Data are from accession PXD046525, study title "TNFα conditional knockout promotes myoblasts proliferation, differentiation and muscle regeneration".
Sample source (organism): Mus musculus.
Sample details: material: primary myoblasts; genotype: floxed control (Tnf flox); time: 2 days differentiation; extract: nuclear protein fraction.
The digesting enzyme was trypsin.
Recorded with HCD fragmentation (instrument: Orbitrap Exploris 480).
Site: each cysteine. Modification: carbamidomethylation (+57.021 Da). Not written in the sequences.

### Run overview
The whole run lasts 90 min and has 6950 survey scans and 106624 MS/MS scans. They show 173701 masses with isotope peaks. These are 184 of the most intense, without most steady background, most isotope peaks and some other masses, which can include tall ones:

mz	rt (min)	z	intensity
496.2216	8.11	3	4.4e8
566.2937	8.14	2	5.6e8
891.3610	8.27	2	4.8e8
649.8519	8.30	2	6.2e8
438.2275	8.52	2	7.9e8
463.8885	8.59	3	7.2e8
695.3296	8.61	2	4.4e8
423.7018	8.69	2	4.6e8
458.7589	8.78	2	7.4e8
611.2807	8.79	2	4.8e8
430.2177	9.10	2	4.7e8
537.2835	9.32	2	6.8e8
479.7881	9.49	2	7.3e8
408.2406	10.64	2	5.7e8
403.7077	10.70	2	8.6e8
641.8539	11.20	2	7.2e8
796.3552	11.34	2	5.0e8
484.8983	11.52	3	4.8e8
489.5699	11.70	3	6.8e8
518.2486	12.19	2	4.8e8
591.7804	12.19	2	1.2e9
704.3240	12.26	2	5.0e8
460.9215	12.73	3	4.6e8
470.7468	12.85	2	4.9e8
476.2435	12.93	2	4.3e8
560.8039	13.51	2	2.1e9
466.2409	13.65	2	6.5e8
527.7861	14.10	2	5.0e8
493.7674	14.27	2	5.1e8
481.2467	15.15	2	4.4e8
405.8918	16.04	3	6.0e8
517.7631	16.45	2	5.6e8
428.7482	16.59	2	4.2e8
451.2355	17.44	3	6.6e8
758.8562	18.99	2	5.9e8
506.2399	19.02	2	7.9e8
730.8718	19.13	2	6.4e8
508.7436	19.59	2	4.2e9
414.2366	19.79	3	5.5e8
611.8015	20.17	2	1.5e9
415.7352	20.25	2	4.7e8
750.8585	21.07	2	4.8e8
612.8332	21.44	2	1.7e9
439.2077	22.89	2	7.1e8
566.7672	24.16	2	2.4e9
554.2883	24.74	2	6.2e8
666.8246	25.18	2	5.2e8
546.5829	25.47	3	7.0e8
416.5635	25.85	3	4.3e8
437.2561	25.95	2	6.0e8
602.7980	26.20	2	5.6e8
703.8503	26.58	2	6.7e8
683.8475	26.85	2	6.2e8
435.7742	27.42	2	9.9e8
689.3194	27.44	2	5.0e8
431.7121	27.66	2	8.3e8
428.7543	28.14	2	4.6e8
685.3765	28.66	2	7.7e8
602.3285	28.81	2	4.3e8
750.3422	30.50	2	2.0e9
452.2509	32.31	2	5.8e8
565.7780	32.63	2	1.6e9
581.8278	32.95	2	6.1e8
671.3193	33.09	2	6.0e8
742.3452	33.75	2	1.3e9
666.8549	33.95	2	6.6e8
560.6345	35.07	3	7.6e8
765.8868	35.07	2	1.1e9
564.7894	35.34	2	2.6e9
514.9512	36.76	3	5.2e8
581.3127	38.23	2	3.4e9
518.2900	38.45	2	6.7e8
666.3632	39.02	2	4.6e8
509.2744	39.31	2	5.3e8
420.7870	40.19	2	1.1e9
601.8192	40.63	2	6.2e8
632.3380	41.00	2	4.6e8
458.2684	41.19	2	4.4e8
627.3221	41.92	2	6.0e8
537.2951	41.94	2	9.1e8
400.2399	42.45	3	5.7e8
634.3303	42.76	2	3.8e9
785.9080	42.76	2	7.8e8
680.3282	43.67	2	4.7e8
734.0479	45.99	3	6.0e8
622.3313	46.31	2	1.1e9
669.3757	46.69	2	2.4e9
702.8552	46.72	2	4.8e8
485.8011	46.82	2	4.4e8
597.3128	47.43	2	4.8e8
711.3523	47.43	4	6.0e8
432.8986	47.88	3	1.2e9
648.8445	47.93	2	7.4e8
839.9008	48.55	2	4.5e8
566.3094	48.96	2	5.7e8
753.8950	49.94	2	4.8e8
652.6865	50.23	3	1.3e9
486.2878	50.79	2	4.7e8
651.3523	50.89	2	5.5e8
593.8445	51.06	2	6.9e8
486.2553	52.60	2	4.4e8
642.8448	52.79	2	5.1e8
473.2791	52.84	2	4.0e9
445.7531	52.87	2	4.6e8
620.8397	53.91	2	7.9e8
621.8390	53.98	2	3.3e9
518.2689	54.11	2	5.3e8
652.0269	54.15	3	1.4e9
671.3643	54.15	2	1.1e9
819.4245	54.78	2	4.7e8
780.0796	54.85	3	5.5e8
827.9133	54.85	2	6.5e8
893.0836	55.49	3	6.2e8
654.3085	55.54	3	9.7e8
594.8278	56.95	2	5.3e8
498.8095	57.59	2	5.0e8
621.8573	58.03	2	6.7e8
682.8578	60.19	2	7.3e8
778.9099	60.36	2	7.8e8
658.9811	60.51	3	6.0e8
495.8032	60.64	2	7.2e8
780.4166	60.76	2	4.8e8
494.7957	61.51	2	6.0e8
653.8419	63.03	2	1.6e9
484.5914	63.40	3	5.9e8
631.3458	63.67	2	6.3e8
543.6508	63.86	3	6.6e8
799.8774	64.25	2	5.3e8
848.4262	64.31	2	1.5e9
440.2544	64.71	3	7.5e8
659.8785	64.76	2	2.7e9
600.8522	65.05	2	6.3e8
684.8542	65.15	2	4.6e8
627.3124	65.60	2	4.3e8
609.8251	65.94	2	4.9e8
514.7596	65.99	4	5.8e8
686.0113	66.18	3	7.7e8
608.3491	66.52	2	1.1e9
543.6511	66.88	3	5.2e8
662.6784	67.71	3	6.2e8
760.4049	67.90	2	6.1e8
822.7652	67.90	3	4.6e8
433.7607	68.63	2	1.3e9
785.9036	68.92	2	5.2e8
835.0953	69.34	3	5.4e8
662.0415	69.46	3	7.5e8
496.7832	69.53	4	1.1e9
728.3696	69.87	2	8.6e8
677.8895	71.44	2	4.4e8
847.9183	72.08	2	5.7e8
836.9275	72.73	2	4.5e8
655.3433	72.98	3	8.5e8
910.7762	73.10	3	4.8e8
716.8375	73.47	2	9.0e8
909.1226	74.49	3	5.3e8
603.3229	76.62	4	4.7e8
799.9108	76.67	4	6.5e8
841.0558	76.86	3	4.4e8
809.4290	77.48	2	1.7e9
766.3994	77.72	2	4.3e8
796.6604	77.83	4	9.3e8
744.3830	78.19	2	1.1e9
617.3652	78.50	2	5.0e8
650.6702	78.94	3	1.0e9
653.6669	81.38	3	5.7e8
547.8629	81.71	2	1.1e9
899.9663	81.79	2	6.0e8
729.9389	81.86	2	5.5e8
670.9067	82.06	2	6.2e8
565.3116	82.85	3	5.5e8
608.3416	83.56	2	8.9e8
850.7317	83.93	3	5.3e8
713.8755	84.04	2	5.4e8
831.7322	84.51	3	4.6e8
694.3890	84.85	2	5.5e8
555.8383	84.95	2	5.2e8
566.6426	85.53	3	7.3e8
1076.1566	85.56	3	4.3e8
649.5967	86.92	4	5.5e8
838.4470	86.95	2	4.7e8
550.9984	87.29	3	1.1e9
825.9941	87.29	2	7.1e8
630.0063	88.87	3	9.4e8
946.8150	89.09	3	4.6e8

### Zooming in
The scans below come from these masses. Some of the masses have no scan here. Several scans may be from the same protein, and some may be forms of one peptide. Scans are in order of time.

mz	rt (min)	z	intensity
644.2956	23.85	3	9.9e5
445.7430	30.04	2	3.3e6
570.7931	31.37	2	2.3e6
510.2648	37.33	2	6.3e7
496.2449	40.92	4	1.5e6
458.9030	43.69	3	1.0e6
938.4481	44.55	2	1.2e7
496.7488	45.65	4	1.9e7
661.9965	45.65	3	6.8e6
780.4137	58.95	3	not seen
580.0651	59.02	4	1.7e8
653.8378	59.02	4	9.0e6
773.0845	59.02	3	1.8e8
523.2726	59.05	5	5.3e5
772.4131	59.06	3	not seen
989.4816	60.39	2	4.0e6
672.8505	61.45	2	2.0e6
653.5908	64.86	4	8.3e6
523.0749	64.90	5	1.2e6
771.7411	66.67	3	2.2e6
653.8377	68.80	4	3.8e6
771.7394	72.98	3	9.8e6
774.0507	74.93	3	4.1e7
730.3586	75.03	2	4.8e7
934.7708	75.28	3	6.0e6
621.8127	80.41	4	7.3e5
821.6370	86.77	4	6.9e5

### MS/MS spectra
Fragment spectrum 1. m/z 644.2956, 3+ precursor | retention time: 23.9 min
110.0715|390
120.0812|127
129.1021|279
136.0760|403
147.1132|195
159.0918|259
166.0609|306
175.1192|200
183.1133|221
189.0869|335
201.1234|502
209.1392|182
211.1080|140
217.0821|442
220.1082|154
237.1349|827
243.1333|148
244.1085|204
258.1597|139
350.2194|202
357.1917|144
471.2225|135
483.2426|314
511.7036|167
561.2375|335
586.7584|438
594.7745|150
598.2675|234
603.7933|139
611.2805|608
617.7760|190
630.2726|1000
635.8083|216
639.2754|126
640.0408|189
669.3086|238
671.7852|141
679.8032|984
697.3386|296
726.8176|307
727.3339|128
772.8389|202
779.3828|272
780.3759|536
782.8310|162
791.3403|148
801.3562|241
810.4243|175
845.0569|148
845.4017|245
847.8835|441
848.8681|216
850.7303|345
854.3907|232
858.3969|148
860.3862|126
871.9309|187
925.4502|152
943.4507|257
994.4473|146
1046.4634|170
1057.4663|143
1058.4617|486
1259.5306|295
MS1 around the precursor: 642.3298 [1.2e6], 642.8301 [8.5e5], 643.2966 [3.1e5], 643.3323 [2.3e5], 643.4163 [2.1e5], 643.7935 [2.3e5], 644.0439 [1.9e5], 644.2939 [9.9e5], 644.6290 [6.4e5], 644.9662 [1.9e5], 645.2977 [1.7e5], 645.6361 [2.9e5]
Rank 1: VHLEN(deam)MGSHDIVDGNHR (prob. 0.90)
Source protein: Spectrin beta chain, non-erythrocytic 1 (Sptbn1, Q62261) (or a close relative)
What each peak is: b2 (237.1349) | y16+++ (611.2805) | y15++ (847.8835) | Imm-H (110.0715) | b10++ (561.2375) | y4 (483.2426) | y13++ (726.8176) | y6 (697.3386) | b15-H2O++ (801.3562) | y12++ (669.3086) | y5 (598.2675) | b3 (350.2194) | y1 (175.1192) | b11++ (617.7760) | a2 (209.1392) | y7 (810.4243) | y14-NH3++ (782.8310) | y8 (925.4502) | y11-H2O++ (594.7745) | y14++ (791.3403)

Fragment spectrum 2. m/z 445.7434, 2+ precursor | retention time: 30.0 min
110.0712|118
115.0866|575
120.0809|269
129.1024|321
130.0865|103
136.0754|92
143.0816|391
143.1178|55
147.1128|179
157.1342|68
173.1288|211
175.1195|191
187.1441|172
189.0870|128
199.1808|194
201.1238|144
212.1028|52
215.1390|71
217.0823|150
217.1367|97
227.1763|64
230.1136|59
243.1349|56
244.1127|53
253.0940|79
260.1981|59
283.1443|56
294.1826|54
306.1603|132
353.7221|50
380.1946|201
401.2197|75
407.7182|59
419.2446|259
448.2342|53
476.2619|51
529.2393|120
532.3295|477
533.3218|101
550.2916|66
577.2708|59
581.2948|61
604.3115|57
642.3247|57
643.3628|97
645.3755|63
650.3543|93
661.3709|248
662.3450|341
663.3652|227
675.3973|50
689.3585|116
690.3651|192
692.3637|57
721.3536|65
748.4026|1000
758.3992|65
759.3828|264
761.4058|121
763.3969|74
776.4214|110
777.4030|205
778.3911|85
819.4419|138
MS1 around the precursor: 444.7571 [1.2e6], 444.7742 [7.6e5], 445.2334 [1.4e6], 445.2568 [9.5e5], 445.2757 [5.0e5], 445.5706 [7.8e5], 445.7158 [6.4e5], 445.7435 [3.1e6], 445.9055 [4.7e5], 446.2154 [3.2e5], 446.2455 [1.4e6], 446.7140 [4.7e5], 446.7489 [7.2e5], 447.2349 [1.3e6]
Rank 1: AASELLMR (prob. 0.99)
Source protein: Spectrin beta chain, non-erythrocytic 1 (Sptbn1, Q62261)
What each peak is: y6 (748.4026) | a2 (115.0866) | y4 (532.3295) | b2 (143.0816) | y3 (419.2446) | y5 (661.3709) | y1 (175.1195) | y7 (819.4419) | y2 (306.1603) | y5-H2O (643.3628) | y7-H2O++ (401.2197) | b3 (230.1136) | b3-H2O (212.1028)

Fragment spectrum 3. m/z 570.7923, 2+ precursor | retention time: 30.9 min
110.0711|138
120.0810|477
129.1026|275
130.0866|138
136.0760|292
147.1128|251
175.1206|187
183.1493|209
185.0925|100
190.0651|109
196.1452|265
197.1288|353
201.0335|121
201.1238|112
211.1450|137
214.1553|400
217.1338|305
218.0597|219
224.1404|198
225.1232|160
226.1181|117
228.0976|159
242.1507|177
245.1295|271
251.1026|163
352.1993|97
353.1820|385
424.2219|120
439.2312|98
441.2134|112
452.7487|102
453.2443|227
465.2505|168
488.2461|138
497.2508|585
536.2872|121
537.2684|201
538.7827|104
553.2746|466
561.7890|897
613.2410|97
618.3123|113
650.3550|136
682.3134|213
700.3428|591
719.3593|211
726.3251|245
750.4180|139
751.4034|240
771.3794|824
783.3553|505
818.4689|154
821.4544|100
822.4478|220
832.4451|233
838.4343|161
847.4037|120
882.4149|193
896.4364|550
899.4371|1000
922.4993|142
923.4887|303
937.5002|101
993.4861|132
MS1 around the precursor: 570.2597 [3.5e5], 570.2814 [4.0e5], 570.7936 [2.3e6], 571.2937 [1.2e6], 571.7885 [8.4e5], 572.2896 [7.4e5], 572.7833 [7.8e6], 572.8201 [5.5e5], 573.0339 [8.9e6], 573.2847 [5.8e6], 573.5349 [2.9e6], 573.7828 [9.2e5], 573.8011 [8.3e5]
Rank 1: QLQAFNTYR (prob. 0.99)
Source protein: Spectrin beta chain, non-erythrocytic 1 (Sptbn1, Q62261)
What each peak is: y7 (899.4371) | parent-H2O++ (561.7890) | y6 (771.3794) | y5 (700.3428) | Imm-F (120.0810) | y4 (553.2746) | a2 (214.1553) | b3-NH3 (353.1820) | Imm-Y (136.0760) | b2-H2O (224.1404) | y7-NH3 (882.4149) | y1 (175.1206) | b2 (242.1507) | b2-NH3 (225.1232) | b4-NH3 (424.2219) | y7-H2O++ (441.2134) | y3 (439.2312) | b3-H2O (352.1993)

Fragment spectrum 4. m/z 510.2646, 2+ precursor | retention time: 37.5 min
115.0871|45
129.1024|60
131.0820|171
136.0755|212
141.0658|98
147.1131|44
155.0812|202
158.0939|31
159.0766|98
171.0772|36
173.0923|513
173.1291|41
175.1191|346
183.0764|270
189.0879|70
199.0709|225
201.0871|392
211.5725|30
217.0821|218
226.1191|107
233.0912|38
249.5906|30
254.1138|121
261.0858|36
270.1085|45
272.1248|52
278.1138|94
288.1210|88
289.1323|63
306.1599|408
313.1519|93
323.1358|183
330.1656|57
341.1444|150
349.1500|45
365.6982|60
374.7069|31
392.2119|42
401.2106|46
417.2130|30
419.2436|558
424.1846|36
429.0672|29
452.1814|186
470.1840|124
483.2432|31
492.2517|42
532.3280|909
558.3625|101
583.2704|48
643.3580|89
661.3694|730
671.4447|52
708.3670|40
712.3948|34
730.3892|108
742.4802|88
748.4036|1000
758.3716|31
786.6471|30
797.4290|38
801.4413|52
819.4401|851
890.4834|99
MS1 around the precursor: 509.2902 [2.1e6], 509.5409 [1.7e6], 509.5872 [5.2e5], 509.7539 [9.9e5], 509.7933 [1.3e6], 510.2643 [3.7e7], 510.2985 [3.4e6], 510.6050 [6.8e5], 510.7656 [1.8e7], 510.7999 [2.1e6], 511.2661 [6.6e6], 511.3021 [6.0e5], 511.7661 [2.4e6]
Compared with scan 2, this peptide measures about 129.04 Da heavier. The peaks in common include scan 2's y1, y2, y3, y4, y5, y6 and y7. Shifted by that mass: scan 2's b2 to 272.1248 (b3 here).
Rank 1: EAASELLMR (prob. 0.99)
Source protein: Spectrin beta chain, non-erythrocytic 1 (Sptbn1, Q62261)
What each peak is: y6 (748.4036) | y4 (532.3280) | y7 (819.4401) | y5 (661.3694) | y3 (419.2436) | a2 (173.0923) | y2 (306.1599) | b2 (201.0871) | y1 (175.1191) | b2-H2O (183.0764) | int SE-H2O (199.0709) | int SE (217.0821) | int AS-CO (131.0820) | b4-H2O (341.1444) | b5-H2O (470.1840) | b3-H2O (254.1138) | y6-H2O (730.3892) | y8 (890.4834) | int AS-H2O (141.0658) | int AS (159.0766) | y5-H2O (643.3580) | int ASE (288.1210) | int SE-CO (189.0879) | y2-NH3 (289.1323) | y6-H2O++ (365.6982) | int SEL (330.1656) | b3 (272.1248) | b6-H2O (583.2704) | int ASE-H2O (270.1085) | y1-NH3 (158.0939) | y6++ (374.7069)
Another precursor seems to contribute: YNALLAVQK, 2+, precursor 510.30. Ions: y1 (147.1131) | b2 (278.1138) | b3 (349.1500) | y5 (558.3625) | y6 (671.4447) | y7 (742.4802)

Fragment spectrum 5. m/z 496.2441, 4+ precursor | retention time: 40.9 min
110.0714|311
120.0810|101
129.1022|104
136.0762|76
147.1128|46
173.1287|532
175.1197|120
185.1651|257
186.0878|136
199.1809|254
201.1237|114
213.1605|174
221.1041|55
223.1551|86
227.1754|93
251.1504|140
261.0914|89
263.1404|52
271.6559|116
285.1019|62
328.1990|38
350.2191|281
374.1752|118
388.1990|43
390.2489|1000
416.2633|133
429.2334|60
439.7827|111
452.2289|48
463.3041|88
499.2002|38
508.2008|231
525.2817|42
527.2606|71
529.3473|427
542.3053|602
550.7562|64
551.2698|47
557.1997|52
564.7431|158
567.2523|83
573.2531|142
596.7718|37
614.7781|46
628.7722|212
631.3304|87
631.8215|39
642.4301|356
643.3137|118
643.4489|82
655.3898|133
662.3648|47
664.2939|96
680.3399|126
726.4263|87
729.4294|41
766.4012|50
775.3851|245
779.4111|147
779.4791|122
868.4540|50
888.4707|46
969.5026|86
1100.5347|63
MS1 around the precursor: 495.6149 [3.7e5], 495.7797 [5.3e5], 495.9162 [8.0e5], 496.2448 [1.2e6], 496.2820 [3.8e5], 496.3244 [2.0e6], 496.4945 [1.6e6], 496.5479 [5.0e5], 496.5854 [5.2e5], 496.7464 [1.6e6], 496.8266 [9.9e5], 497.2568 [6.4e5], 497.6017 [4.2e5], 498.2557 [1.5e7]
Rank 1: M(ox)HTTFEHDIQALGT(-h2o)QVR (prob. 0.30) / MH(ox)TTFEHDIQALGT(-h2o)QVR (prob. 0.05)
Source protein: Spectrin beta chain, non-erythrocytic 1 (Sptbn1, Q62261), if the peptide is right
What each peak is for the first candidate: y5 (542.3053) | Imm-H (110.0714) | b8++ (508.2008) | b10++ (628.7722) | b9++ (564.7431) | y6 (655.3898) | y1 (175.1197) | y5++ (271.6559) | Imm-F (120.0810) | b11++ (664.2939) | y7 (726.4263) | b2 (285.1019) | b2-CH4SO (221.1041) | y5-NH3++ (263.1404) | y5-NH3 (525.2817) | b8-H2O++ (499.2002) | y6++ (328.1990)

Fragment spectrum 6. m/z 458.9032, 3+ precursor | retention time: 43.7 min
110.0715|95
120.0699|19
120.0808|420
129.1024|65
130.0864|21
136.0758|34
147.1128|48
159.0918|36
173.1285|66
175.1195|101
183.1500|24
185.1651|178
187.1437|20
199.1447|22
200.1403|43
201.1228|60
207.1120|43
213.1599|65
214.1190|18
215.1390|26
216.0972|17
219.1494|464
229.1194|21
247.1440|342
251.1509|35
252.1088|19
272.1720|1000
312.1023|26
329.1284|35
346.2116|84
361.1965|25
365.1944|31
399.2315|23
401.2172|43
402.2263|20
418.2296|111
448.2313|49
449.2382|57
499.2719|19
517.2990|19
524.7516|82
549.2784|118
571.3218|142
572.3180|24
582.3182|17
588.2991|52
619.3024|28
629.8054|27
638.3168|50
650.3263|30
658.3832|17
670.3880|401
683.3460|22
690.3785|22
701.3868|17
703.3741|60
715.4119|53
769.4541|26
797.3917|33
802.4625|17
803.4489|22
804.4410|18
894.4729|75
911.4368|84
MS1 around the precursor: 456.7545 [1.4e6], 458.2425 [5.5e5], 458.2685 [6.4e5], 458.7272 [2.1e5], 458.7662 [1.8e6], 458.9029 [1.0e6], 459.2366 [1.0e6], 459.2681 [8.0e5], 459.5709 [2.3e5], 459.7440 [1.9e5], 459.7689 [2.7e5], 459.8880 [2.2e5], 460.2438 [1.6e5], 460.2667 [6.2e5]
Rank 1: VNIHNFTTSWR (prob. 0.99)
Source protein: Spectrin beta chain, non-erythrocytic 1 (Sptbn1, Q62261)
What each peak is: Imm-F (120.0808) | y4 (549.2784) | y1 (175.1195) | Imm-H (110.0715) | y7 (911.4368) | y8++ (524.7516) | y10++ (638.3168) | y3 (448.2313) | Imm-W (159.0918) | y6 (797.3917) | int NIH (365.1944) | y5 (650.3263) | y10-NH3++ (629.8054) | y2 (361.1965) | b2 (214.1190)

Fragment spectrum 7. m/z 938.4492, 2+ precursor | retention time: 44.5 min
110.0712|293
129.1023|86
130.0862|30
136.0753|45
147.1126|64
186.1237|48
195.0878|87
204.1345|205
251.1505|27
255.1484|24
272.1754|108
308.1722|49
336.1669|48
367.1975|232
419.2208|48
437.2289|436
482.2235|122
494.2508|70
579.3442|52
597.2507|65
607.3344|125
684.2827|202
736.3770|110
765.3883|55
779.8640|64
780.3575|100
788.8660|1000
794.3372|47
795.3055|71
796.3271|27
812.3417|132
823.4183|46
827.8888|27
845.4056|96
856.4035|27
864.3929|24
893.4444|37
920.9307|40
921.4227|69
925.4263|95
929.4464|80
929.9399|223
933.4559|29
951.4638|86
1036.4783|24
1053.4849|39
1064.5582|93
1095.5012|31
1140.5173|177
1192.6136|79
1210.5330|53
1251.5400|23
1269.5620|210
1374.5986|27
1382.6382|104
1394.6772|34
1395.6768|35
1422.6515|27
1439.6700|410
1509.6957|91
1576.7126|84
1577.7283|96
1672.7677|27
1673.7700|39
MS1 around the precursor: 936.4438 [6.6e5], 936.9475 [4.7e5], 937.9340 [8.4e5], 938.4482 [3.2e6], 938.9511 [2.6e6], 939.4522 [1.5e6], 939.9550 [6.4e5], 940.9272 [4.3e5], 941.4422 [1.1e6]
Rank 1: WLHGLESQIQSDDYGK (prob. 0.99)
Source protein: Spectrin beta chain, non-erythrocytic 1 (Sptbn1, Q62261)
What each peak is: y14++ (788.8660) | b3 (437.2289) | y13 (1439.6700) | Imm-H (110.0712) | y3 (367.1975) | parent-NH3++ (929.9399) | y11 (1269.5620) | y2 (204.1345) | y6 (684.2827) | y10 (1140.5173) | y7 (812.3417) | b5 (607.3344) | y4 (482.2235) | b6 (736.3770) | a2 (272.1754) | y12 (1382.6382) | y14-NH3++ (780.3575) | y14 isotope (1577.7283) | y15++ (845.4056) | y8 (925.4263) | b9 (1064.5582) | b13 (1509.6957) | int HG (195.0878) | b8 (951.4638) | y1-H2O (129.1023) | y14 (1576.7126) | parent-H2O++ (929.4464) | b10 (1192.6136) | b4 (494.2508) | y5 (597.2507) | y14-H2O++ (779.8640) | y1 (147.1126) | a5 (579.3442) | int LHG (308.1722) | b3-H2O (419.2208) | y2-H2O (186.1237) | y7-H2O (794.3372) | Imm-Y (136.0753) | b14 isotope (1673.7700) | y9 (1053.4849) | b12 isotope (1395.6768) | b12 (1394.6772) | y1-NH3 (130.0862) | b8-H2O (933.4559) | int LH (251.1505) | b14 (1672.7677) | y11-H2O (1251.5400)

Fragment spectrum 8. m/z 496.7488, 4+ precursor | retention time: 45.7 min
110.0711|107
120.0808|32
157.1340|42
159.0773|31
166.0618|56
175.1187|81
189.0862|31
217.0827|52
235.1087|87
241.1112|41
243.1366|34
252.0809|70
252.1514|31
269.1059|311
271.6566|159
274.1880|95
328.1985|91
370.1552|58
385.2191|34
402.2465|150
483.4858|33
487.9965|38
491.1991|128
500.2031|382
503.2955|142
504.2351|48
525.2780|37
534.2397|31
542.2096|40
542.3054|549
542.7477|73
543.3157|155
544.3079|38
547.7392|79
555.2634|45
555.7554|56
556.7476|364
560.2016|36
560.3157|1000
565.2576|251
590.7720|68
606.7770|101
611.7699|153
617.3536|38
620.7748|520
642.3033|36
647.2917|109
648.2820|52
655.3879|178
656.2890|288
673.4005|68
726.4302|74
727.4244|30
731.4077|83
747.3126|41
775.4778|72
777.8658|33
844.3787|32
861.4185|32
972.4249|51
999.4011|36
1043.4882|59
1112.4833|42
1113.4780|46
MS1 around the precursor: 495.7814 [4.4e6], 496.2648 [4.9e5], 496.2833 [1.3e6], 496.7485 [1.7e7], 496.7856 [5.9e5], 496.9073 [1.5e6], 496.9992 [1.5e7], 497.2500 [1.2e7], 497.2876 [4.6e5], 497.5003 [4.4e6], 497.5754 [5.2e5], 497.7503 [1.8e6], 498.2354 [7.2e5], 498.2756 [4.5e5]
Rank 1: MHTTFEHDIQALGTQVR (prob. 0.99)
Source protein: Spectrin beta chain, non-erythrocytic 1 (Sptbn1, Q62261)
What each peak is: y5 (560.3157) | y5-H2O (542.3054) | b10++ (620.7748) | b8++ (500.2031) | b9++ (556.7476) | b2 (269.1059) | b11++ (656.2890) | y6-H2O (655.3879) | y5-H2O++ (271.6566) | b10-H2O++ (611.7699) | y3 (402.2465) | y4 (503.2955) | b8-H2O++ (491.1991) | b11-H2O++ (647.2917) | Imm-H (110.0711) | y2 (274.1880) | y6-H2O++ (328.1985) | y1 (175.1187) | b9-H2O++ (547.7392) | y7-H2O (726.4302) | y6 (673.4005) | b3 (370.1552) | b9 isotope (1113.4780) | b9 (1112.4833) | b6 (747.3126) | a2 (241.1112) | b8 (999.4011) | y3-NH3 (385.2191) | Imm-F (120.0808) | y4++ (252.1514) | int GT (159.0773)

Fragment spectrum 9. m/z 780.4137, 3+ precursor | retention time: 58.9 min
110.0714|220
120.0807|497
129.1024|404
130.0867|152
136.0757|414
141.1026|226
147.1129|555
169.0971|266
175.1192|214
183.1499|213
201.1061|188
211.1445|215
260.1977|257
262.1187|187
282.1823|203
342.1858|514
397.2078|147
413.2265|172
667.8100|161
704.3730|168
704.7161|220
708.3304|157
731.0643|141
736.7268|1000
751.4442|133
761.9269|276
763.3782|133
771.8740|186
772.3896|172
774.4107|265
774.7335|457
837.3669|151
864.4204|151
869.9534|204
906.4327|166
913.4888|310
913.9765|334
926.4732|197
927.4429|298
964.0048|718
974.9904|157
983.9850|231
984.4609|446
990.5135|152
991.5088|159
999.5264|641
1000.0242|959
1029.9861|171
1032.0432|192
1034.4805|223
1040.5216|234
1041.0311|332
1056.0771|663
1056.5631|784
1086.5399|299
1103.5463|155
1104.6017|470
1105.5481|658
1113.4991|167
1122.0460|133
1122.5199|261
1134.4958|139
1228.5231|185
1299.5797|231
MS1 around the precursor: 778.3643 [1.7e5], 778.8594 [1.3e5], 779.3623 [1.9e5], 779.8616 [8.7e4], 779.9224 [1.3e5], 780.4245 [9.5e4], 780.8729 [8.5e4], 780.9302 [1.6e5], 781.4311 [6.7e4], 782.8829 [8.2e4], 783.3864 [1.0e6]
Rank 1: MPLATSTDHGHNLQTVQLLIK, carrying a sodium ion in place of a proton (+21.982 Da) at an undetermined site (prob. 0.90)
Source protein: Spectrin beta chain, non-erythrocytic 1 (Sptbn1, Q62261)
What each peak is: y18++ isotope (1000.0242) | y17++ (964.0048) | y19++ (1056.0771) | y18++ (999.5264) | y1 (147.1129) | b3 (342.1858) | y20++ (1104.6017) | parent-NH3+++ (774.7335) | y1-H2O (129.1024) | b19++ isotope (1041.0311) | y16++ (913.4888) | b17++ (927.4429) | parent-H2O+++ (774.4107) | y2 (260.1977) | b19++ (1040.5216) | b18++ (983.9850) | Imm-H (110.0714) | y15++ (869.9534) | int PLA (282.1823) | a2 (201.1061) | b4 (413.2265) | y18-H2O++ (990.5135) | y1-NH3 (130.0867)

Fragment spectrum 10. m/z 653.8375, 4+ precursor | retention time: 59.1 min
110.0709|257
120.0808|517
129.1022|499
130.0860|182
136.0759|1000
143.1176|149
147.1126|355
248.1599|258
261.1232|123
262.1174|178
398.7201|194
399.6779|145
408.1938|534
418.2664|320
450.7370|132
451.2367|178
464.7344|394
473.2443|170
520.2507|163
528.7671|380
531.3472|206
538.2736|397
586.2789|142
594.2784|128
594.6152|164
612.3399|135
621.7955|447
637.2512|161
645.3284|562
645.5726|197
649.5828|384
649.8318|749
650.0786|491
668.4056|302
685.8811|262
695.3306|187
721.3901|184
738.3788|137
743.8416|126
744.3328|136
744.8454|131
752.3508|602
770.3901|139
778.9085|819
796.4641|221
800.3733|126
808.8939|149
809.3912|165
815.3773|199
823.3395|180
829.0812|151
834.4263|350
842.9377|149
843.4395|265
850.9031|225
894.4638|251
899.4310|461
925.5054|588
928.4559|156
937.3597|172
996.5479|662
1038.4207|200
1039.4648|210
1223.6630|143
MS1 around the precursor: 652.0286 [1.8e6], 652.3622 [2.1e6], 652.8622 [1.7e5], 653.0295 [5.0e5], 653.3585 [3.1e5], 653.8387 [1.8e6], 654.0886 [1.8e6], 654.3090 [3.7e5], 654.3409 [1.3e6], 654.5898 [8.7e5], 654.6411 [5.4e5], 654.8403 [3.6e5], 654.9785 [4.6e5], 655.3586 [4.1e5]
Rank 1: KSNAHYNLQN(deam)AFNLAEQHLGLTK (prob. 0.99)
Source protein: Spectrin beta chain, non-erythrocytic 1 (Sptbn1, Q62261)
What each peak is: Imm-Y (136.0759) | y14++ (778.9085) | parent-NH3++++ isotope (649.8318) | y9 (996.5479) | b13++ (752.3508) | y8 (925.5054) | b7++ (408.1938) | Imm-F (120.0808) | y1-H2O (129.1022) | parent-NH3++++ 2nd isotope (650.0786) | b11++ (621.7955) | b5 (538.2736) | b8++ (464.7344) | parent-NH3++++ (649.5828) | b9++ (528.7671) | y1 (147.1126) | y15-NH3++ (834.4263) | y4 (418.2664) | y6 (668.4056) | y15++ isotope (843.4395) | y12++ (685.8811) | y2 (248.1599) | Imm-H (110.0709) | y7 (796.4641) | y5 (531.3472) | b7 (815.3773) | b12++ (695.3306) | y13++ (721.3901) | y1-NH3 (130.0860) | int FN (262.1174) | b14++ isotope (809.3912) | b9-NH3++ (520.2507) | b8 (928.4559) | y15++ (842.9377) | b14++ (808.8939) | b7-NH3++ (399.6779) | y11 (1223.6630) | b10++ (586.2789) | y14-NH3++ (770.3901) | y11++ (612.3399) | b14-NH3++ (800.3733) | b13-NH3++ (743.8416) | b5-NH3++ (261.1232)

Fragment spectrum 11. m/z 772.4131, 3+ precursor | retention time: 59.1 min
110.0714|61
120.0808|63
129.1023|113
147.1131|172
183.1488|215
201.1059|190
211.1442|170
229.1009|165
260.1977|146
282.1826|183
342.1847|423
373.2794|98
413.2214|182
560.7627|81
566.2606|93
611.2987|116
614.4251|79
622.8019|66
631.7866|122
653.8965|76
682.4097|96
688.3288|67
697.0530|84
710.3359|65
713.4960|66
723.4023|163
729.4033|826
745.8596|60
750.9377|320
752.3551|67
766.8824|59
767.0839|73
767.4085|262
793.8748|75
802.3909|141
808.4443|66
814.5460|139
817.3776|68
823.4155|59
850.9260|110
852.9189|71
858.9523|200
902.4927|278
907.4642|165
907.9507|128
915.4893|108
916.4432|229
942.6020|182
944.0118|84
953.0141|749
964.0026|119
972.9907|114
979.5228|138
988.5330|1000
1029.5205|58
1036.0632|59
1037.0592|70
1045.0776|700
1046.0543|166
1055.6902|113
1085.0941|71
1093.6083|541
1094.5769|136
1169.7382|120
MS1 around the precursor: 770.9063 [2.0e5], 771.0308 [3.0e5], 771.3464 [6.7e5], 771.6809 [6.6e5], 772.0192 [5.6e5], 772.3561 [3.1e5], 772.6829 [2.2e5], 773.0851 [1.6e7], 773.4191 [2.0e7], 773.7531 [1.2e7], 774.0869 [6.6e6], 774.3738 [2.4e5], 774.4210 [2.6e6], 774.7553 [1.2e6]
Rank 1: unassigned

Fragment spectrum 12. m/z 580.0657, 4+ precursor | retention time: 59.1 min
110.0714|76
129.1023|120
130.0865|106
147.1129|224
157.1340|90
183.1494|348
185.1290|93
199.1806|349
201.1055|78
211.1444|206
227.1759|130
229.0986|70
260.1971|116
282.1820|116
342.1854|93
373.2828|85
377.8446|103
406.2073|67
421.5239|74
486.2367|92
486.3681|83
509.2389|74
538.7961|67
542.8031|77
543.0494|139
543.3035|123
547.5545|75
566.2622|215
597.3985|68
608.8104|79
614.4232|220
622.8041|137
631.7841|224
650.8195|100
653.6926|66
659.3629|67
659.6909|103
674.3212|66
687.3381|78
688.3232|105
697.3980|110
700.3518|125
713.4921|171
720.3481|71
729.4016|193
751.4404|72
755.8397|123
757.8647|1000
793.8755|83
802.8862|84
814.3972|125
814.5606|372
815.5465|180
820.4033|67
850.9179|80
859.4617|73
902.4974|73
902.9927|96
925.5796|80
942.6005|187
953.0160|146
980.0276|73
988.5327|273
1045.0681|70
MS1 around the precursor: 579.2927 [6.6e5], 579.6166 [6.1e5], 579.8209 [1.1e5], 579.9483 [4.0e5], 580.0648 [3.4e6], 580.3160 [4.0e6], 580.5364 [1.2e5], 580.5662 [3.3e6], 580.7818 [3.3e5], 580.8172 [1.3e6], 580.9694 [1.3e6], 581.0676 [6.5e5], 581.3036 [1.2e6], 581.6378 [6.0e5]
Against scan 9, the neutral mass is about 21.99 Da lighter. The peaks in common include scan 9's b3, y1 and y2. Shifted by that mass, divided by the ion's charge: that scan's y16++ to 902.4974, y17++ to 953.0160, y18++ to 988.5327, y19++ to 1045.0681.
Rank 1: MPLATSTDHGHNLQTVQLLIK (prob. 0.99)
Source protein: Spectrin beta chain, non-erythrocytic 1 (Sptbn1, Q62261)
What each peak is: y18++ (988.5327) | y1 (147.1129) | b12++ (631.7841) | y5 (614.4232) | y20+++ (729.4016) | y8 (942.6005) | y6 (713.4921) | y17++ (953.0160) | y1-H2O (129.1023) | int PLA (282.1820) | y2 (260.1971) | y1-NH3 (130.0865) | b13++ (688.3232) | y16++ isotope (902.9927) | b3 (342.1854) | y3 (373.2828) | b15++ (802.8862) | y4 (486.3681) | b15-H2O++ (793.8755) | y8-NH3 (925.5796) | a2 (201.1055) | Imm-H (110.0714) | b12+++ (421.5239) | y16++ (902.4974) | y18-NH3++ (980.0276) | b2 (229.0986) | y19++ (1045.0681) | y5-NH3 (597.3985) | y18+++ (659.3629)

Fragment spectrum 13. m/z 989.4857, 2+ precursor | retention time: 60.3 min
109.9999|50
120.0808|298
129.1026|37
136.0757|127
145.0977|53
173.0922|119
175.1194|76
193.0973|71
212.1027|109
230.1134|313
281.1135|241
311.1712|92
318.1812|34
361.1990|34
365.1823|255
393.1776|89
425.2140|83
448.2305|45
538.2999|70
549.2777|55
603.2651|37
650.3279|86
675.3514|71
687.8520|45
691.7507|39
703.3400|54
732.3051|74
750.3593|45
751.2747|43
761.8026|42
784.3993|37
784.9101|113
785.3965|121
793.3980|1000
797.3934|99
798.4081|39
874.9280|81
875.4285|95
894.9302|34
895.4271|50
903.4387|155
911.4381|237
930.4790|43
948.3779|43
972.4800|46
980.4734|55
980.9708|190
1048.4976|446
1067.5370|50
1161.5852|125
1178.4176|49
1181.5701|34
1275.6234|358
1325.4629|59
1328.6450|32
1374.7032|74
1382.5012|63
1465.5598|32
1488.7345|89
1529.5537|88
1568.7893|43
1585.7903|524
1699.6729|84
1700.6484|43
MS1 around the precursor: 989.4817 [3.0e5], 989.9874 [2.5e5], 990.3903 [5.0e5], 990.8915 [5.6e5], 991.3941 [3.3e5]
Against scan 6, this peptide measures about 603.27 Da heavier. Recurring here: that scan's y1, y2, y3, y4, y5, y6 and y7.
Rank 1: TAGYPNVNIHNFTTSWR (prob. 0.99)
Source protein: Spectrin beta chain, non-erythrocytic 1 (Sptbn1, Q62261)
What each peak is: y13++ (793.3980) | y13 (1585.7903) | y8 (1048.4976) | y10 (1275.6234) | b3 (230.1134) | Imm-F (120.0808) | a4 (365.1823) | y7 (911.4381) | parent-NH3++ (980.9708) | y15++ (903.4387) | Imm-Y (136.0757) | y9 (1161.5852) | b2 (173.0922) | b3-H2O (212.1027) | y6 (797.3934) | y14++ isotope (875.4285) | int PNV (311.1712) | y12 (1488.7345) | b4 (393.1776) | y5 (650.3279) | int PNVN (425.2140) | y14++ (874.9280) | y1 (175.1194) | y11 (1374.7032) | a7 (675.3514) | int PNVNI (538.2999) | parent-H2O++ (980.4734) | y4 (549.2777) | b7 (703.3400) | a2 (145.0977) | b10 (1067.5370) | y15-NH3++ isotope (895.4271) | y3 (448.2305) | y11++ (687.8520) | b9 (930.4790) | y13-H2O++ (784.3993) | y15-NH3++ (894.9302) | y2 (361.1990) | b11 (1181.5701) | b12 (1328.6450)
Another precursor seems to contribute: KEESEESEDDM(ox)GFGLFD, 2+, precursor 990.39. Ions: y2 (281.1135) | b5 (603.2651) | b6 (732.3051) | b8 (948.3779) | b11 (1325.4629) | b13 (1529.5537) | b15 (1699.6729)

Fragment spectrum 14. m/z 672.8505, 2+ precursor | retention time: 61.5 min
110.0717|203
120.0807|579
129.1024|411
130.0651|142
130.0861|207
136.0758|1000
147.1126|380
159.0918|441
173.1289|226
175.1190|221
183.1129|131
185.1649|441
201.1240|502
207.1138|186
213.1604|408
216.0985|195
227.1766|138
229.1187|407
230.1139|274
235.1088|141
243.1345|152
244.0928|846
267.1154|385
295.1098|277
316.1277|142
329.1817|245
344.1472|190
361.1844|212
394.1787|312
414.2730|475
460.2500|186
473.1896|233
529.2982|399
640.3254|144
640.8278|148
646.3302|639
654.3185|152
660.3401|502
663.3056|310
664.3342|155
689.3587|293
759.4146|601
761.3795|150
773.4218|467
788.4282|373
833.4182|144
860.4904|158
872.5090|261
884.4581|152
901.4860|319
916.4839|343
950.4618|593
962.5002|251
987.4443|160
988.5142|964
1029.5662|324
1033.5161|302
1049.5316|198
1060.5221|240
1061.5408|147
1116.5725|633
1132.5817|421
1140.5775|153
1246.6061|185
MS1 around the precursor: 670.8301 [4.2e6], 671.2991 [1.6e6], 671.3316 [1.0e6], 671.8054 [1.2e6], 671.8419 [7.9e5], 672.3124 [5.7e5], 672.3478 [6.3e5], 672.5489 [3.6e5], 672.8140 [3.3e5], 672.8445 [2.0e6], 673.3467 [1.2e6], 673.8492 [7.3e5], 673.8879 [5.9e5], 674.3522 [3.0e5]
Rank 1: VEDEILWVGER (prob. 0.90)
Source protein: Spectrin beta chain, non-erythrocytic 1 (Sptbn1, Q62261)
What each peak is: y5 (646.3302) | y9 (1116.5725) | y6 (759.4146) | a2 (201.1240) | Imm-W (159.0918) | b2 (229.1187) | y7 (872.5090) | b4 (473.1896) | y1 (175.1190) | y3 (361.1844) | b3 (344.1472) | y4 (460.2500) | parent-NH3++ (664.3342)

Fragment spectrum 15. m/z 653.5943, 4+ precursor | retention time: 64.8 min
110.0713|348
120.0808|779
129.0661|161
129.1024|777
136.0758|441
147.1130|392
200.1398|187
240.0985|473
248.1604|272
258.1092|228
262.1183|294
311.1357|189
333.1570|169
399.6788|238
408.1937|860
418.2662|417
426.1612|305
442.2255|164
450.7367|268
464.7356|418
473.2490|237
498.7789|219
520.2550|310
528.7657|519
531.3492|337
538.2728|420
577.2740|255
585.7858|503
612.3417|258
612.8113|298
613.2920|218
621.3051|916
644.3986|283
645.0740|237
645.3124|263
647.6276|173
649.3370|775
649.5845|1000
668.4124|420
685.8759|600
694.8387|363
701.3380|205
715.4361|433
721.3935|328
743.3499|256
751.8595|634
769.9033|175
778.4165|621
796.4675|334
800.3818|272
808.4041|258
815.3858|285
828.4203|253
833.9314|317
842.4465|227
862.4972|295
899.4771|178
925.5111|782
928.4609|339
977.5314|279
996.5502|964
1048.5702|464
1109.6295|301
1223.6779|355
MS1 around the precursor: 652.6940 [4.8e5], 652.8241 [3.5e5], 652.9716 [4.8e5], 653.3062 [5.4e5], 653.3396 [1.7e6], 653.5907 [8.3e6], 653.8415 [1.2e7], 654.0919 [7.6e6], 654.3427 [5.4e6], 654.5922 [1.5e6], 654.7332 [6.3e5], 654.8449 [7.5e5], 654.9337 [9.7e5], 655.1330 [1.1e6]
Against scan 10, this peptide measures about 0.97 Da lighter. Shared peaks include scan 10's y6, y7, y8, y9, y11, y11++, y12++ and y13++. Moved by the same mass, divided by the ion's charge: that scan's b10++ to 585.7858, b11++ to 621.3051, b12++ to 694.8387, b13++ to 751.8595, b14++ to 808.4041.
Rank 1: KSNAHYNLQNAFNLAEQHLGLTK (prob. 0.99)
Source protein: Spectrin beta chain, non-erythrocytic 1 (Sptbn1, Q62261)
What each peak is: parent-NH3++++ isotope (649.5845) | y9 (996.5502) | b11++ (621.3051) | b7++ (408.1937) | y8 (925.5111) | Imm-F (120.0808) | y1-H2O (129.1024) | parent-NH3++++ (649.3370) | b13++ (751.8595) | y14++ (778.4165) | y12++ (685.8759) | b9++ (528.7657) | b10++ (585.7858) | Imm-Y (136.0758) | b5 (538.2728) | y6 (668.4124) | b8++ (464.7356) | y4 (418.2662) | y1 (147.1130) | b12++ (694.8387) | y11 (1223.6779) | Imm-H (110.0713) | b8 (928.4609) | y5 (531.3492) | y7 (796.4675) | y13++ (721.3935) | y15-NH3++ (833.9314) | y10 (1109.6295) | int FN (262.1183) | b7 (815.3858) | y2 (248.1604) | b14++ (808.4041) | y11++ (612.3417) | b13-NH3++ (743.3499) | b10-NH3++ (577.2740) | y22+++ (828.4203) | b7-NH3++ (399.6788) | y15++ (842.4465) | y9++ (498.7789) | b6 (701.3380) | y14-NH3++ (769.9033) | int NAF (333.1570)
Another precursor seems to contribute: EQADFAIEALAK, 2+, precursor 653.34. Ions: b2 (258.1092) | y6 (644.3986) | y7 (715.4361) | y9 (977.5314) | y10 (1048.5702)

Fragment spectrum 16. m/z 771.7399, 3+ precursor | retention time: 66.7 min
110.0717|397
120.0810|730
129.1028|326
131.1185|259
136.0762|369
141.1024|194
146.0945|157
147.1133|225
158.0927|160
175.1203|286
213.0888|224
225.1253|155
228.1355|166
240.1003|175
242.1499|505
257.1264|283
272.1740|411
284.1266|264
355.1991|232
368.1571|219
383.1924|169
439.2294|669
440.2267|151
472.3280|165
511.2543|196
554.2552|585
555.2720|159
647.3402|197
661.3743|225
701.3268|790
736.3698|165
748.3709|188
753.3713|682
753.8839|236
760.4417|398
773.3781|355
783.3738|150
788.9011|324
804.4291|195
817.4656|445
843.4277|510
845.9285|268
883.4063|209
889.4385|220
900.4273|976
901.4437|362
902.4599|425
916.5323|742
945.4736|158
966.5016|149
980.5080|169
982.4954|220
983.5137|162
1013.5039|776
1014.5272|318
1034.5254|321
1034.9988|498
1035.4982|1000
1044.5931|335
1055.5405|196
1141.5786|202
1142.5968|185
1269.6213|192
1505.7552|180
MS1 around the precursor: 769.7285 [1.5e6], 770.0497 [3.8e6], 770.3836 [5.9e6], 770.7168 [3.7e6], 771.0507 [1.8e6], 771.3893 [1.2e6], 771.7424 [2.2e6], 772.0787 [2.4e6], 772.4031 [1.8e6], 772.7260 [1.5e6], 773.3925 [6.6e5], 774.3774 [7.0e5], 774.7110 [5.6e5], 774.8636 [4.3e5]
Rank 1: KFANSLVGVQQQLQAFN(deam)TYR (prob. 0.99)
Source protein: Spectrin beta chain, non-erythrocytic 1 (Sptbn1, Q62261)
What each peak is: y7 (900.4273) | y5 (701.3268) | y8 (1013.5039) | b9 (916.5323) | Imm-F (120.0810) | y3 (439.2294) | y4 (554.2552) | b8 (817.4656) | b7 (760.4417) | Imm-Y (136.0762) | b10 (1044.5931) | y1 (175.1203) | b6 (661.3743) | y7-NH3 (883.4063) | y9 (1141.5786) | y10 (1269.6213) | y1-NH3 (158.0927)

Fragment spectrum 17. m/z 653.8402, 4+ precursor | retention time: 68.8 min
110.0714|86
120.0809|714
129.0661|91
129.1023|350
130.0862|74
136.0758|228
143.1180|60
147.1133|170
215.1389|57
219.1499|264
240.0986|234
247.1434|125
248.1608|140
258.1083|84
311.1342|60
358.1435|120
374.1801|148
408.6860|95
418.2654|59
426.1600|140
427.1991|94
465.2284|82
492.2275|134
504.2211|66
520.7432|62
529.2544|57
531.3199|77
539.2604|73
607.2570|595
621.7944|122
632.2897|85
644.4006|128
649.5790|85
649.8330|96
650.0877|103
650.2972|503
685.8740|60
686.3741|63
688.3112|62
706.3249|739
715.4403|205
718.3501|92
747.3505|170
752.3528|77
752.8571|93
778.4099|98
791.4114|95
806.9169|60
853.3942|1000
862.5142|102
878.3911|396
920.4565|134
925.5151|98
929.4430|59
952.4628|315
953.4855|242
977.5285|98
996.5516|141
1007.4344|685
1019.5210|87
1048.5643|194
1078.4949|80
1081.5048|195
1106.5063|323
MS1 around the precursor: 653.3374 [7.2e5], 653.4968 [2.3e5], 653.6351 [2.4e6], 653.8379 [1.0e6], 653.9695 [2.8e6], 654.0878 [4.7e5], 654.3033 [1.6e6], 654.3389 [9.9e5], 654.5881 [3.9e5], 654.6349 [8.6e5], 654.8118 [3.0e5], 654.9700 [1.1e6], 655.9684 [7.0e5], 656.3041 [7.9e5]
Same precursor as scan 10, but 10 min later. A modification may sit on another residue here, which would move the fragments between the two sites. Recurring here: that scan's b11++, b13++, y1, y2, y4, y8, y9 and y12++.
Rank 1: KSN(deam)AHYNLQNAFNLAEQHLGLTK (prob. 0.85) / KSNAHYN(deam)LQNAFNLAEQHLGLTK (prob. 0.10)
Source protein: Spectrin beta chain, non-erythrocytic 1 (Sptbn1, Q62261)
What each peak is for the first candidate: Imm-F (120.0809) | y1-H2O (129.1023) | Imm-Y (136.0758) | y1 (147.1133) | y9 (996.5516) | y2 (248.1608) | b11++ (621.7944) | parent-NH3++++ 2nd isotope (650.0877) | y8 (925.5151) | y14++ (778.4099) | parent-NH3++++ isotope (649.8330) | b7++ (408.6860) | b13++ isotope (752.8571) | Imm-H (110.0714) | parent-NH3++++ (649.5790) | b8++ (465.2284) | b13++ (752.3528) | y1-NH3 (130.0862) | b5 (539.2604) | y12++ isotope (686.3741) | b9-NH3++ (520.7432) | y12++ (685.8740) | y4 (418.2654) | b8 (929.4430) | b9++ (529.2544)

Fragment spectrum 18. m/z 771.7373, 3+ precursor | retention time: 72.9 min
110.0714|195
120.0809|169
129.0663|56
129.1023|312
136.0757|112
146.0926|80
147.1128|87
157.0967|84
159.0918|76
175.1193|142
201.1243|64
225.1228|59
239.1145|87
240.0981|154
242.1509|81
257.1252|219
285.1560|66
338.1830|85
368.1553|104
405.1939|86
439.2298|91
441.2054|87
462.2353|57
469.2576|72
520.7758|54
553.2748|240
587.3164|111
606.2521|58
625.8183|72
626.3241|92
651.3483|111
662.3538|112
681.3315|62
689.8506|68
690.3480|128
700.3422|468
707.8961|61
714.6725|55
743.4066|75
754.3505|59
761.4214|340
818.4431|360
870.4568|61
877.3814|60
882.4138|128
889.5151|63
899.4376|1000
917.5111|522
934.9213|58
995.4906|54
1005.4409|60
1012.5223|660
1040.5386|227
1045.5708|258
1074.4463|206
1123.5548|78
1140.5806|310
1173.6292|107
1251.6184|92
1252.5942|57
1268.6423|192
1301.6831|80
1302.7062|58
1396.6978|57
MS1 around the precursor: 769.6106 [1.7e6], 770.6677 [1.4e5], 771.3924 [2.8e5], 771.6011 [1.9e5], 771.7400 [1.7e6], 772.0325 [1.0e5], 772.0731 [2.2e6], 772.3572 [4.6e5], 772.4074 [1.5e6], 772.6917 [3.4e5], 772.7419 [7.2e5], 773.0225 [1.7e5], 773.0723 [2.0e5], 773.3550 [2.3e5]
Against scan 3, the neutral mass is about 1172.62 Da heavier. Shared peaks include that scan's y1, y3, y4, y5 and y7.
Rank 1: KFAN(deam)SLVGVQQQLQAFNTYR (prob. 0.95)
Source protein: Spectrin beta chain, non-erythrocytic 1 (Sptbn1, Q62261)
What each peak is: y7 (899.4376) | y8 (1012.5223) | b9 (917.5111) | y5 (700.3422) | b8 (818.4431) | b7 (761.4214) | int VG-CO (129.1023) | y9 (1140.5806) | b10 (1045.5708) | y4 (553.2748) | int QQ (257.1252) | y10 (1268.6423) | Imm-F (120.0809) | y1 (175.1193) | y7-NH3 (882.4138) | b6 (662.3538) | Imm-Y (136.0757) | b11++ (587.3164) | b12++ (651.3483) | b11 (1173.6292) | y10-H2O++ isotope (626.3241) | y10-NH3 (1251.6184) | y3 (439.2298) | y2 (338.1830) | int VG (157.0967) | int QL (242.1509) | b12 (1301.6831) | y9-NH3 (1123.5548) | b7-H2O (743.4066) | y10-H2O++ (625.8183) | y11-H2O++ (689.8506) | int GVQ (285.1560) | int SL (201.1243) | a9 (889.5151) | b13++ (707.8961) | y6-NH3 (754.3505) | b4 (462.2353) | y11 (1396.6978) | y8-NH3 (995.4906)

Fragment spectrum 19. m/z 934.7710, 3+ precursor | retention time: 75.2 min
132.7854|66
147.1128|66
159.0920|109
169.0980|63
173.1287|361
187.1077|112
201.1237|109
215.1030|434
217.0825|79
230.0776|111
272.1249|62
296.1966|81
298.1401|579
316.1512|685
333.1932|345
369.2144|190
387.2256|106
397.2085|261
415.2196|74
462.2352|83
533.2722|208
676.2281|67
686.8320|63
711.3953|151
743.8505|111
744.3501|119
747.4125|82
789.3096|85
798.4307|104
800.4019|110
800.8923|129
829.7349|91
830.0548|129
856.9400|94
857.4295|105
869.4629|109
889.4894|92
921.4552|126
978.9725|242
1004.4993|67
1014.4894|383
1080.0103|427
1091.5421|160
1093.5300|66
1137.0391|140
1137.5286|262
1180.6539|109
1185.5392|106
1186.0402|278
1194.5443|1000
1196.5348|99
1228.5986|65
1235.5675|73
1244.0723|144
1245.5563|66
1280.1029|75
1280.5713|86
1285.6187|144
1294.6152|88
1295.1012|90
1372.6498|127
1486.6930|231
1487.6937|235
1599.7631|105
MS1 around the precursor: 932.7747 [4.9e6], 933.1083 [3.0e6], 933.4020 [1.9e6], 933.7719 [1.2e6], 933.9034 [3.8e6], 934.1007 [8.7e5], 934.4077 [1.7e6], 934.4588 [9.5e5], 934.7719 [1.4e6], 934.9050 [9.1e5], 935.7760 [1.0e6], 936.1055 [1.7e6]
Rank 1: VDTVNN(deam)MADELINSGHSDAATIAEWK (prob. 0.70) / VDTVN(deam)NMADELINSGHSDAATIAEWK (prob. 0.30)
Source protein: Spectrin beta chain, non-erythrocytic 1 (Sptbn1, Q62261)
What each peak is for the first candidate: y22++ (1194.5443) | b3 (316.1512) | b3-H2O (298.1401) | b2 (215.1030) | y20++ (1080.0103) | y19++ (1014.4894) | int TV-CO (173.1287) | y2 (333.1932) | y22-NH3++ (1186.0402) | y21++ (1137.5286) | b4-H2O (397.2085) | y18++ (978.9725) | y14 isotope (1487.6937) | y14 (1486.6930) | y4 (533.2722) | y10 (1091.5421) | y23++ (1244.0723) | y12 (1285.6187) | y13 (1372.6498) | y17++ (921.4552) | y14++ isotope (744.3501) | a2 (187.1077) | y14++ (743.8505) | int NN(deam) (230.0776) | y15++ (800.4019) | int TV (201.1237) | Imm-W (159.0920) | y22-H2O++ (1185.5392) | a4 (387.2256) | y15 (1599.7631) | y16++ (856.9400) | y8 (889.4894) | y24++ (1294.6152) | y3 (462.2352) | y6 (747.4125) | int DT (217.0825) | b4 (415.2196) | b24++ (1235.5675) | y9 (1004.4993) | y1 (147.1128) | y11 (1228.5986) | y13++ (686.8320)

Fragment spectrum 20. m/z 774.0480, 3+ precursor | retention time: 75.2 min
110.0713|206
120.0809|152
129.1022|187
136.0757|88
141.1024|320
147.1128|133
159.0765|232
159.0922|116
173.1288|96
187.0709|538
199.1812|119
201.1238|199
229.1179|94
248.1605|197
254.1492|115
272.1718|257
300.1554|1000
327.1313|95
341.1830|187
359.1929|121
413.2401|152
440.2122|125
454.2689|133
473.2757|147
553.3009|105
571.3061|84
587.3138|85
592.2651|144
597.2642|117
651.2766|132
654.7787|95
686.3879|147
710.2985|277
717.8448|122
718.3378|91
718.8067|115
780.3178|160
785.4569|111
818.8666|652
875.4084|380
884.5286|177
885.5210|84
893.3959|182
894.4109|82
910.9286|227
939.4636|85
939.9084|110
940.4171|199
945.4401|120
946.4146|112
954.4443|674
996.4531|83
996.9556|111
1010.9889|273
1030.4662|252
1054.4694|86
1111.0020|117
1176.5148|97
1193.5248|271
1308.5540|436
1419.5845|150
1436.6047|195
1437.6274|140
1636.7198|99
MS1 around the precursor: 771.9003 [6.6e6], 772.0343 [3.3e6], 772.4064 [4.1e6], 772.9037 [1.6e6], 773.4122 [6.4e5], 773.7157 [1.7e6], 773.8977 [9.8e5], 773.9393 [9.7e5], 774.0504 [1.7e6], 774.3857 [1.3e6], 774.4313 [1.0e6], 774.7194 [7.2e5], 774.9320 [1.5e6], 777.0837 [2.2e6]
Rank 1: DALLSALSIQN(deam)YHLECNETK (prob. 0.99)
Source protein: Spectrin beta chain, non-erythrocytic 1 (Sptbn1, Q62261)
What each peak is: b3 (300.1554) | y16++ (954.4443) | y13++ (818.8666) | b2 (187.0709) | y10 (1308.5540) | y14++ (875.4084) | y11-NH3++ (710.2985) | y17++ (1010.9889) | y9 (1193.5248) | y8 (1030.4662) | a2 (159.0765) | y15++ (910.9286) | Imm-H (110.0713) | int LS (201.1238) | y2 (248.1605) | y11 (1436.6047) | y1-H2O (129.1022) | y7 (893.3959) | y6 (780.3178) | b4 (413.2401) | y11-NH3 (1419.5845) | y1 (147.1128) | y5 (651.2766) | y3-H2O (359.1929) | y16-H2O++ (945.4401) | y9++ (597.2642) | y11++ (718.8067) | b6-H2O (553.3009) | y13 (1636.7198) | int LS-CO (173.1288) | y10++ (654.7787) | Imm-Y (136.0757) | b6 (571.3061)

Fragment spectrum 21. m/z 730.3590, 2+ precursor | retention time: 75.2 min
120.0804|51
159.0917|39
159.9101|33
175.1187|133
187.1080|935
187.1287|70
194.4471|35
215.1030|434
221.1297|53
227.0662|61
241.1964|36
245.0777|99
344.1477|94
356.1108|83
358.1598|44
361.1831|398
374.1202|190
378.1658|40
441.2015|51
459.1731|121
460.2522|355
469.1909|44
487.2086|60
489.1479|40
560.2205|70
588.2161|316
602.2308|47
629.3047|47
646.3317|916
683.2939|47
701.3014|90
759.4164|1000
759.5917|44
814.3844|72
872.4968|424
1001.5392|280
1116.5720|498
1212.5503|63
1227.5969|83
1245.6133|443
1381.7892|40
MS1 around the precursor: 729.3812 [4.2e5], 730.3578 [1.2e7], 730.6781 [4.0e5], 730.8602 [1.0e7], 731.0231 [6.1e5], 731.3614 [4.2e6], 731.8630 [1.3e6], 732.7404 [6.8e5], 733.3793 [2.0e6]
Against scan 14, this peptide measures about 115.02 Da heavier. The peaks in common include that scan's y1, y3, y4, y5, y6, y7 and y9. Moved by the same mass: that scan's b3 to 459.1731 (b4 here), b4 to 588.2161 (b5 here).
Rank 1: DVEDEILWVGER (prob. 0.99)
Source protein: Spectrin beta chain, non-erythrocytic 1 (Sptbn1, Q62261)
What each peak is: y6 (759.4164) | a2 (187.1080) | y5 (646.3317) | y9 (1116.5720) | y10 (1245.6133) | b2 (215.1030) | y7 (872.4968) | y3 (361.1831) | y4 (460.2522) | b5 (588.2161) | y8 (1001.5392) | int EDE (374.1202) | y1 (175.1187) | b4 (459.1731) | int ED (245.0777) | b3 (344.1477) | b6 (701.3014) | int EDE-H2O (356.1108) | y10-H2O (1227.5969) | b7 (814.3844) | a5 (560.2205) | int ED-H2O (227.0662) | b6-H2O (683.2939) | y5-NH3 (629.3047) | int DEI (358.1598) | Imm-W (159.0917)

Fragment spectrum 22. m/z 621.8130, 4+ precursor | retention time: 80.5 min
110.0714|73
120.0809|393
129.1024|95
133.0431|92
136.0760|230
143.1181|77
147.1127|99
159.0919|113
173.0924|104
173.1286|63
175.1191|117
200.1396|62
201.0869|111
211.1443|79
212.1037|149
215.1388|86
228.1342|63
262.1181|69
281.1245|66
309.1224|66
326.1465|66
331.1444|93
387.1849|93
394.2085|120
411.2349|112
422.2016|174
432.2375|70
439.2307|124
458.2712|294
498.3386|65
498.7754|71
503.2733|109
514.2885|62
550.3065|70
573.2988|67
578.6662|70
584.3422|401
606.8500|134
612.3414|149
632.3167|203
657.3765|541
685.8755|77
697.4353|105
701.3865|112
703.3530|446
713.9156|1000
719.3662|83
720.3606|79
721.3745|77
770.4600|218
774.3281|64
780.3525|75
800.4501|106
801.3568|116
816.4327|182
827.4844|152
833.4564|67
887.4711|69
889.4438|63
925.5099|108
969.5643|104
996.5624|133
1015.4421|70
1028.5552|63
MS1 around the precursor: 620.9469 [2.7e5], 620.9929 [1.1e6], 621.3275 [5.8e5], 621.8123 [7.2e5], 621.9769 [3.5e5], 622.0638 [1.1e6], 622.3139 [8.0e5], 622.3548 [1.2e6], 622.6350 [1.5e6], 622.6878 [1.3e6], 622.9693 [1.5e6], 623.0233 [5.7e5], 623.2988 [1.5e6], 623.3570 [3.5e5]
Rank 1: SN(deam)AHYNLQNAFNLAEQHLGLTK (prob. 0.35) / SNAHYN(deam)LQNAFNLAEQHLGLTK (prob. 0.25)
Source protein: Spectrin beta chain, non-erythrocytic 1 (Sptbn1, Q62261), if the peptide is right
What each peak is for the first candidate: Imm-F (120.0809) | Imm-Y (136.0760) | y11++ (612.3414) | y9 (996.5624) | b7 (801.3568) | y8 (925.5099) | y1 (147.1127) | y1-H2O (129.1024) | y12++ (685.8755) | Imm-H (110.0714) | y9++ (498.7754)

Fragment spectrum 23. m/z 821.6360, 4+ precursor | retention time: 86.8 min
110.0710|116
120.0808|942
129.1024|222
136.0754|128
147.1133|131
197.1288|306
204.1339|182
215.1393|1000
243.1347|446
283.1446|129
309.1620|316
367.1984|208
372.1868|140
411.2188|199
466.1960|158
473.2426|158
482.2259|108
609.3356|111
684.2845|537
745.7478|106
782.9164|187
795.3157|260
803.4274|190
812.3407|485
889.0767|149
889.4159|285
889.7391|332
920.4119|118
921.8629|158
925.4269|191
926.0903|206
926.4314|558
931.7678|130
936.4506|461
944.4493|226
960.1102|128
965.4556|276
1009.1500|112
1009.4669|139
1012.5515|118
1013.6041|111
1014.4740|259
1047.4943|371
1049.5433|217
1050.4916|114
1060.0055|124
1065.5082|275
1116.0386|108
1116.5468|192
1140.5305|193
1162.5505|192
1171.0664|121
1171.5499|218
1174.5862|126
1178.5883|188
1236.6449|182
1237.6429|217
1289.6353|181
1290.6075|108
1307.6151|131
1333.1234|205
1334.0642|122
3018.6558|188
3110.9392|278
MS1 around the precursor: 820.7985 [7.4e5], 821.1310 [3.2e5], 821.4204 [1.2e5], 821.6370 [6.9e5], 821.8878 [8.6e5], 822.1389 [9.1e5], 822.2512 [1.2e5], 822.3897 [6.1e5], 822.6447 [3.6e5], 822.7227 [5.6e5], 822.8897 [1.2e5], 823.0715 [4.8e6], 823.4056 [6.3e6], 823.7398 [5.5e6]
Against scan 7, the neutral mass is about 1407.63 Da heavier. The peaks in common include that scan's y1, y2, y3, y4, y6, y7, y8 and y10.
Rank 1: ELFTQSCADLDKWLHGLESQIQSDDYGK (prob. 0.99)
Source protein: Spectrin beta chain, non-erythrocytic 1 (Sptbn1, Q62261)
What each peak is: a2 (215.1393) | Imm-F (120.0808) | y6 (684.2845) | y7 (812.3407) | b2 (243.1347) | y23+++ isotope (889.4159) | y25+++ (965.4556) | y7-NH3 (795.3157) | y26+++ (1014.4740) | y1-H2O (129.1024) | b20-NH3++ (1171.5499) | y3 (367.1984) | y23++ (1333.1234) | y10 (1140.5305) | y19++ (1116.5468) | y8 (925.4269) | y2 (204.1339) | b4-H2O (473.2426) | y23+++ (889.0767) | b3-H2O (372.1868) | y1 (147.1133) | y24+++ (931.7678) | Imm-Y (136.0754) | y18++ (1060.0055) | b20-H2O++ (1171.0664) | Imm-H (110.0710) | y4 (482.2259) | b19++ (1116.0386)

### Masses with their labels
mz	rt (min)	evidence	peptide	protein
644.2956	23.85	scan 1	VHLEN(deam)MGSHDIVDGNHR	Sptbn1 (or a close relative)
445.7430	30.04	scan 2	AASELLMR	Sptbn1
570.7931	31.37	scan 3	QLQAFNTYR	Sptbn1
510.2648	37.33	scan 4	EAASELLMR	Sptbn1
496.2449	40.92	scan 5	M(ox)HTTFEHDIQALGT(-h2o)QVR (only a guess)	Sptbn1, if the peptide is right
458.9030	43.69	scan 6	VNIHNFTTSWR	Sptbn1
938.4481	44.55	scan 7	WLHGLESQIQSDDYGK	Sptbn1
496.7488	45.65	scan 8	MHTTFEHDIQALGTQVR	Sptbn1
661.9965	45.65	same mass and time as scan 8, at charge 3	MHTTFEHDIQALGTQVR	Sptbn1
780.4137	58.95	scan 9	MPLATSTDHGHNLQTVQLLIK and a sodium ion in place of a proton (+21.982 Da), position not fixed by the fragments	Sptbn1
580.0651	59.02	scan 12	MPLATSTDHGHNLQTVQLLIK	Sptbn1
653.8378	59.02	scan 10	KSNAHYNLQN(deam)AFNLAEQHLGLTK	Sptbn1
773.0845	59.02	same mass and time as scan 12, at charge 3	MPLATSTDHGHNLQTVQLLIK	Sptbn1
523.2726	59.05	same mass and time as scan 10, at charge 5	KSNAHYNLQN(deam)AFNLAEQHLGLTK	Sptbn1
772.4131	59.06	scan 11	unknown	-
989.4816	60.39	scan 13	TAGYPNVNIHNFTTSWR	Sptbn1
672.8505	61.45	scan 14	VEDEILWVGER	Sptbn1
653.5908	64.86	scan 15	KSNAHYNLQNAFNLAEQHLGLTK	Sptbn1
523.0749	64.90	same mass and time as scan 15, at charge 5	KSNAHYNLQNAFNLAEQHLGLTK	Sptbn1
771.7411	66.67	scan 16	KFANSLVGVQQQLQAFN(deam)TYR	Sptbn1
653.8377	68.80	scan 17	KSN(deam)AHYNLQNAFNLAEQHLGLTK (site uncertain)	Sptbn1
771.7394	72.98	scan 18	KFAN(deam)SLVGVQQQLQAFNTYR	Sptbn1
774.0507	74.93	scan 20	DALLSALSIQN(deam)YHLECNETK	Sptbn1
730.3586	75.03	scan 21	DVEDEILWVGER	Sptbn1
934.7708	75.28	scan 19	VDTVNN(deam)MADELINSGHSDAATIAEWK (site uncertain)	Sptbn1
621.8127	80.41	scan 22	SN(deam)AHYNLQNAFNLAEQHLGLTK (only a guess)	Sptbn1, if the peptide is right
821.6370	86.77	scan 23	ELFTQSCADLDKWLHGLESQIQSDDYGK	Sptbn1

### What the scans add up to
- Scans 1, 2, 3, 4, 6, 7, 8, 9, 10, 12, 13, 14, 15, 16, 17, 18, 19, 20, 21 and 23: 16 peptides of Spectrin beta chain, non-erythrocytic 1 (Sptbn1, Q62261). These scans cover residues 128-144, 187-203, 227-249, 329-348, 949-968, 1262-1270, 1383-1410, 1493-1525, 1755-1780 and 1845-1861 of its 2363 residues. 1 of the peptides could also come from a close relative. Scans 5 and 22 may belong here too.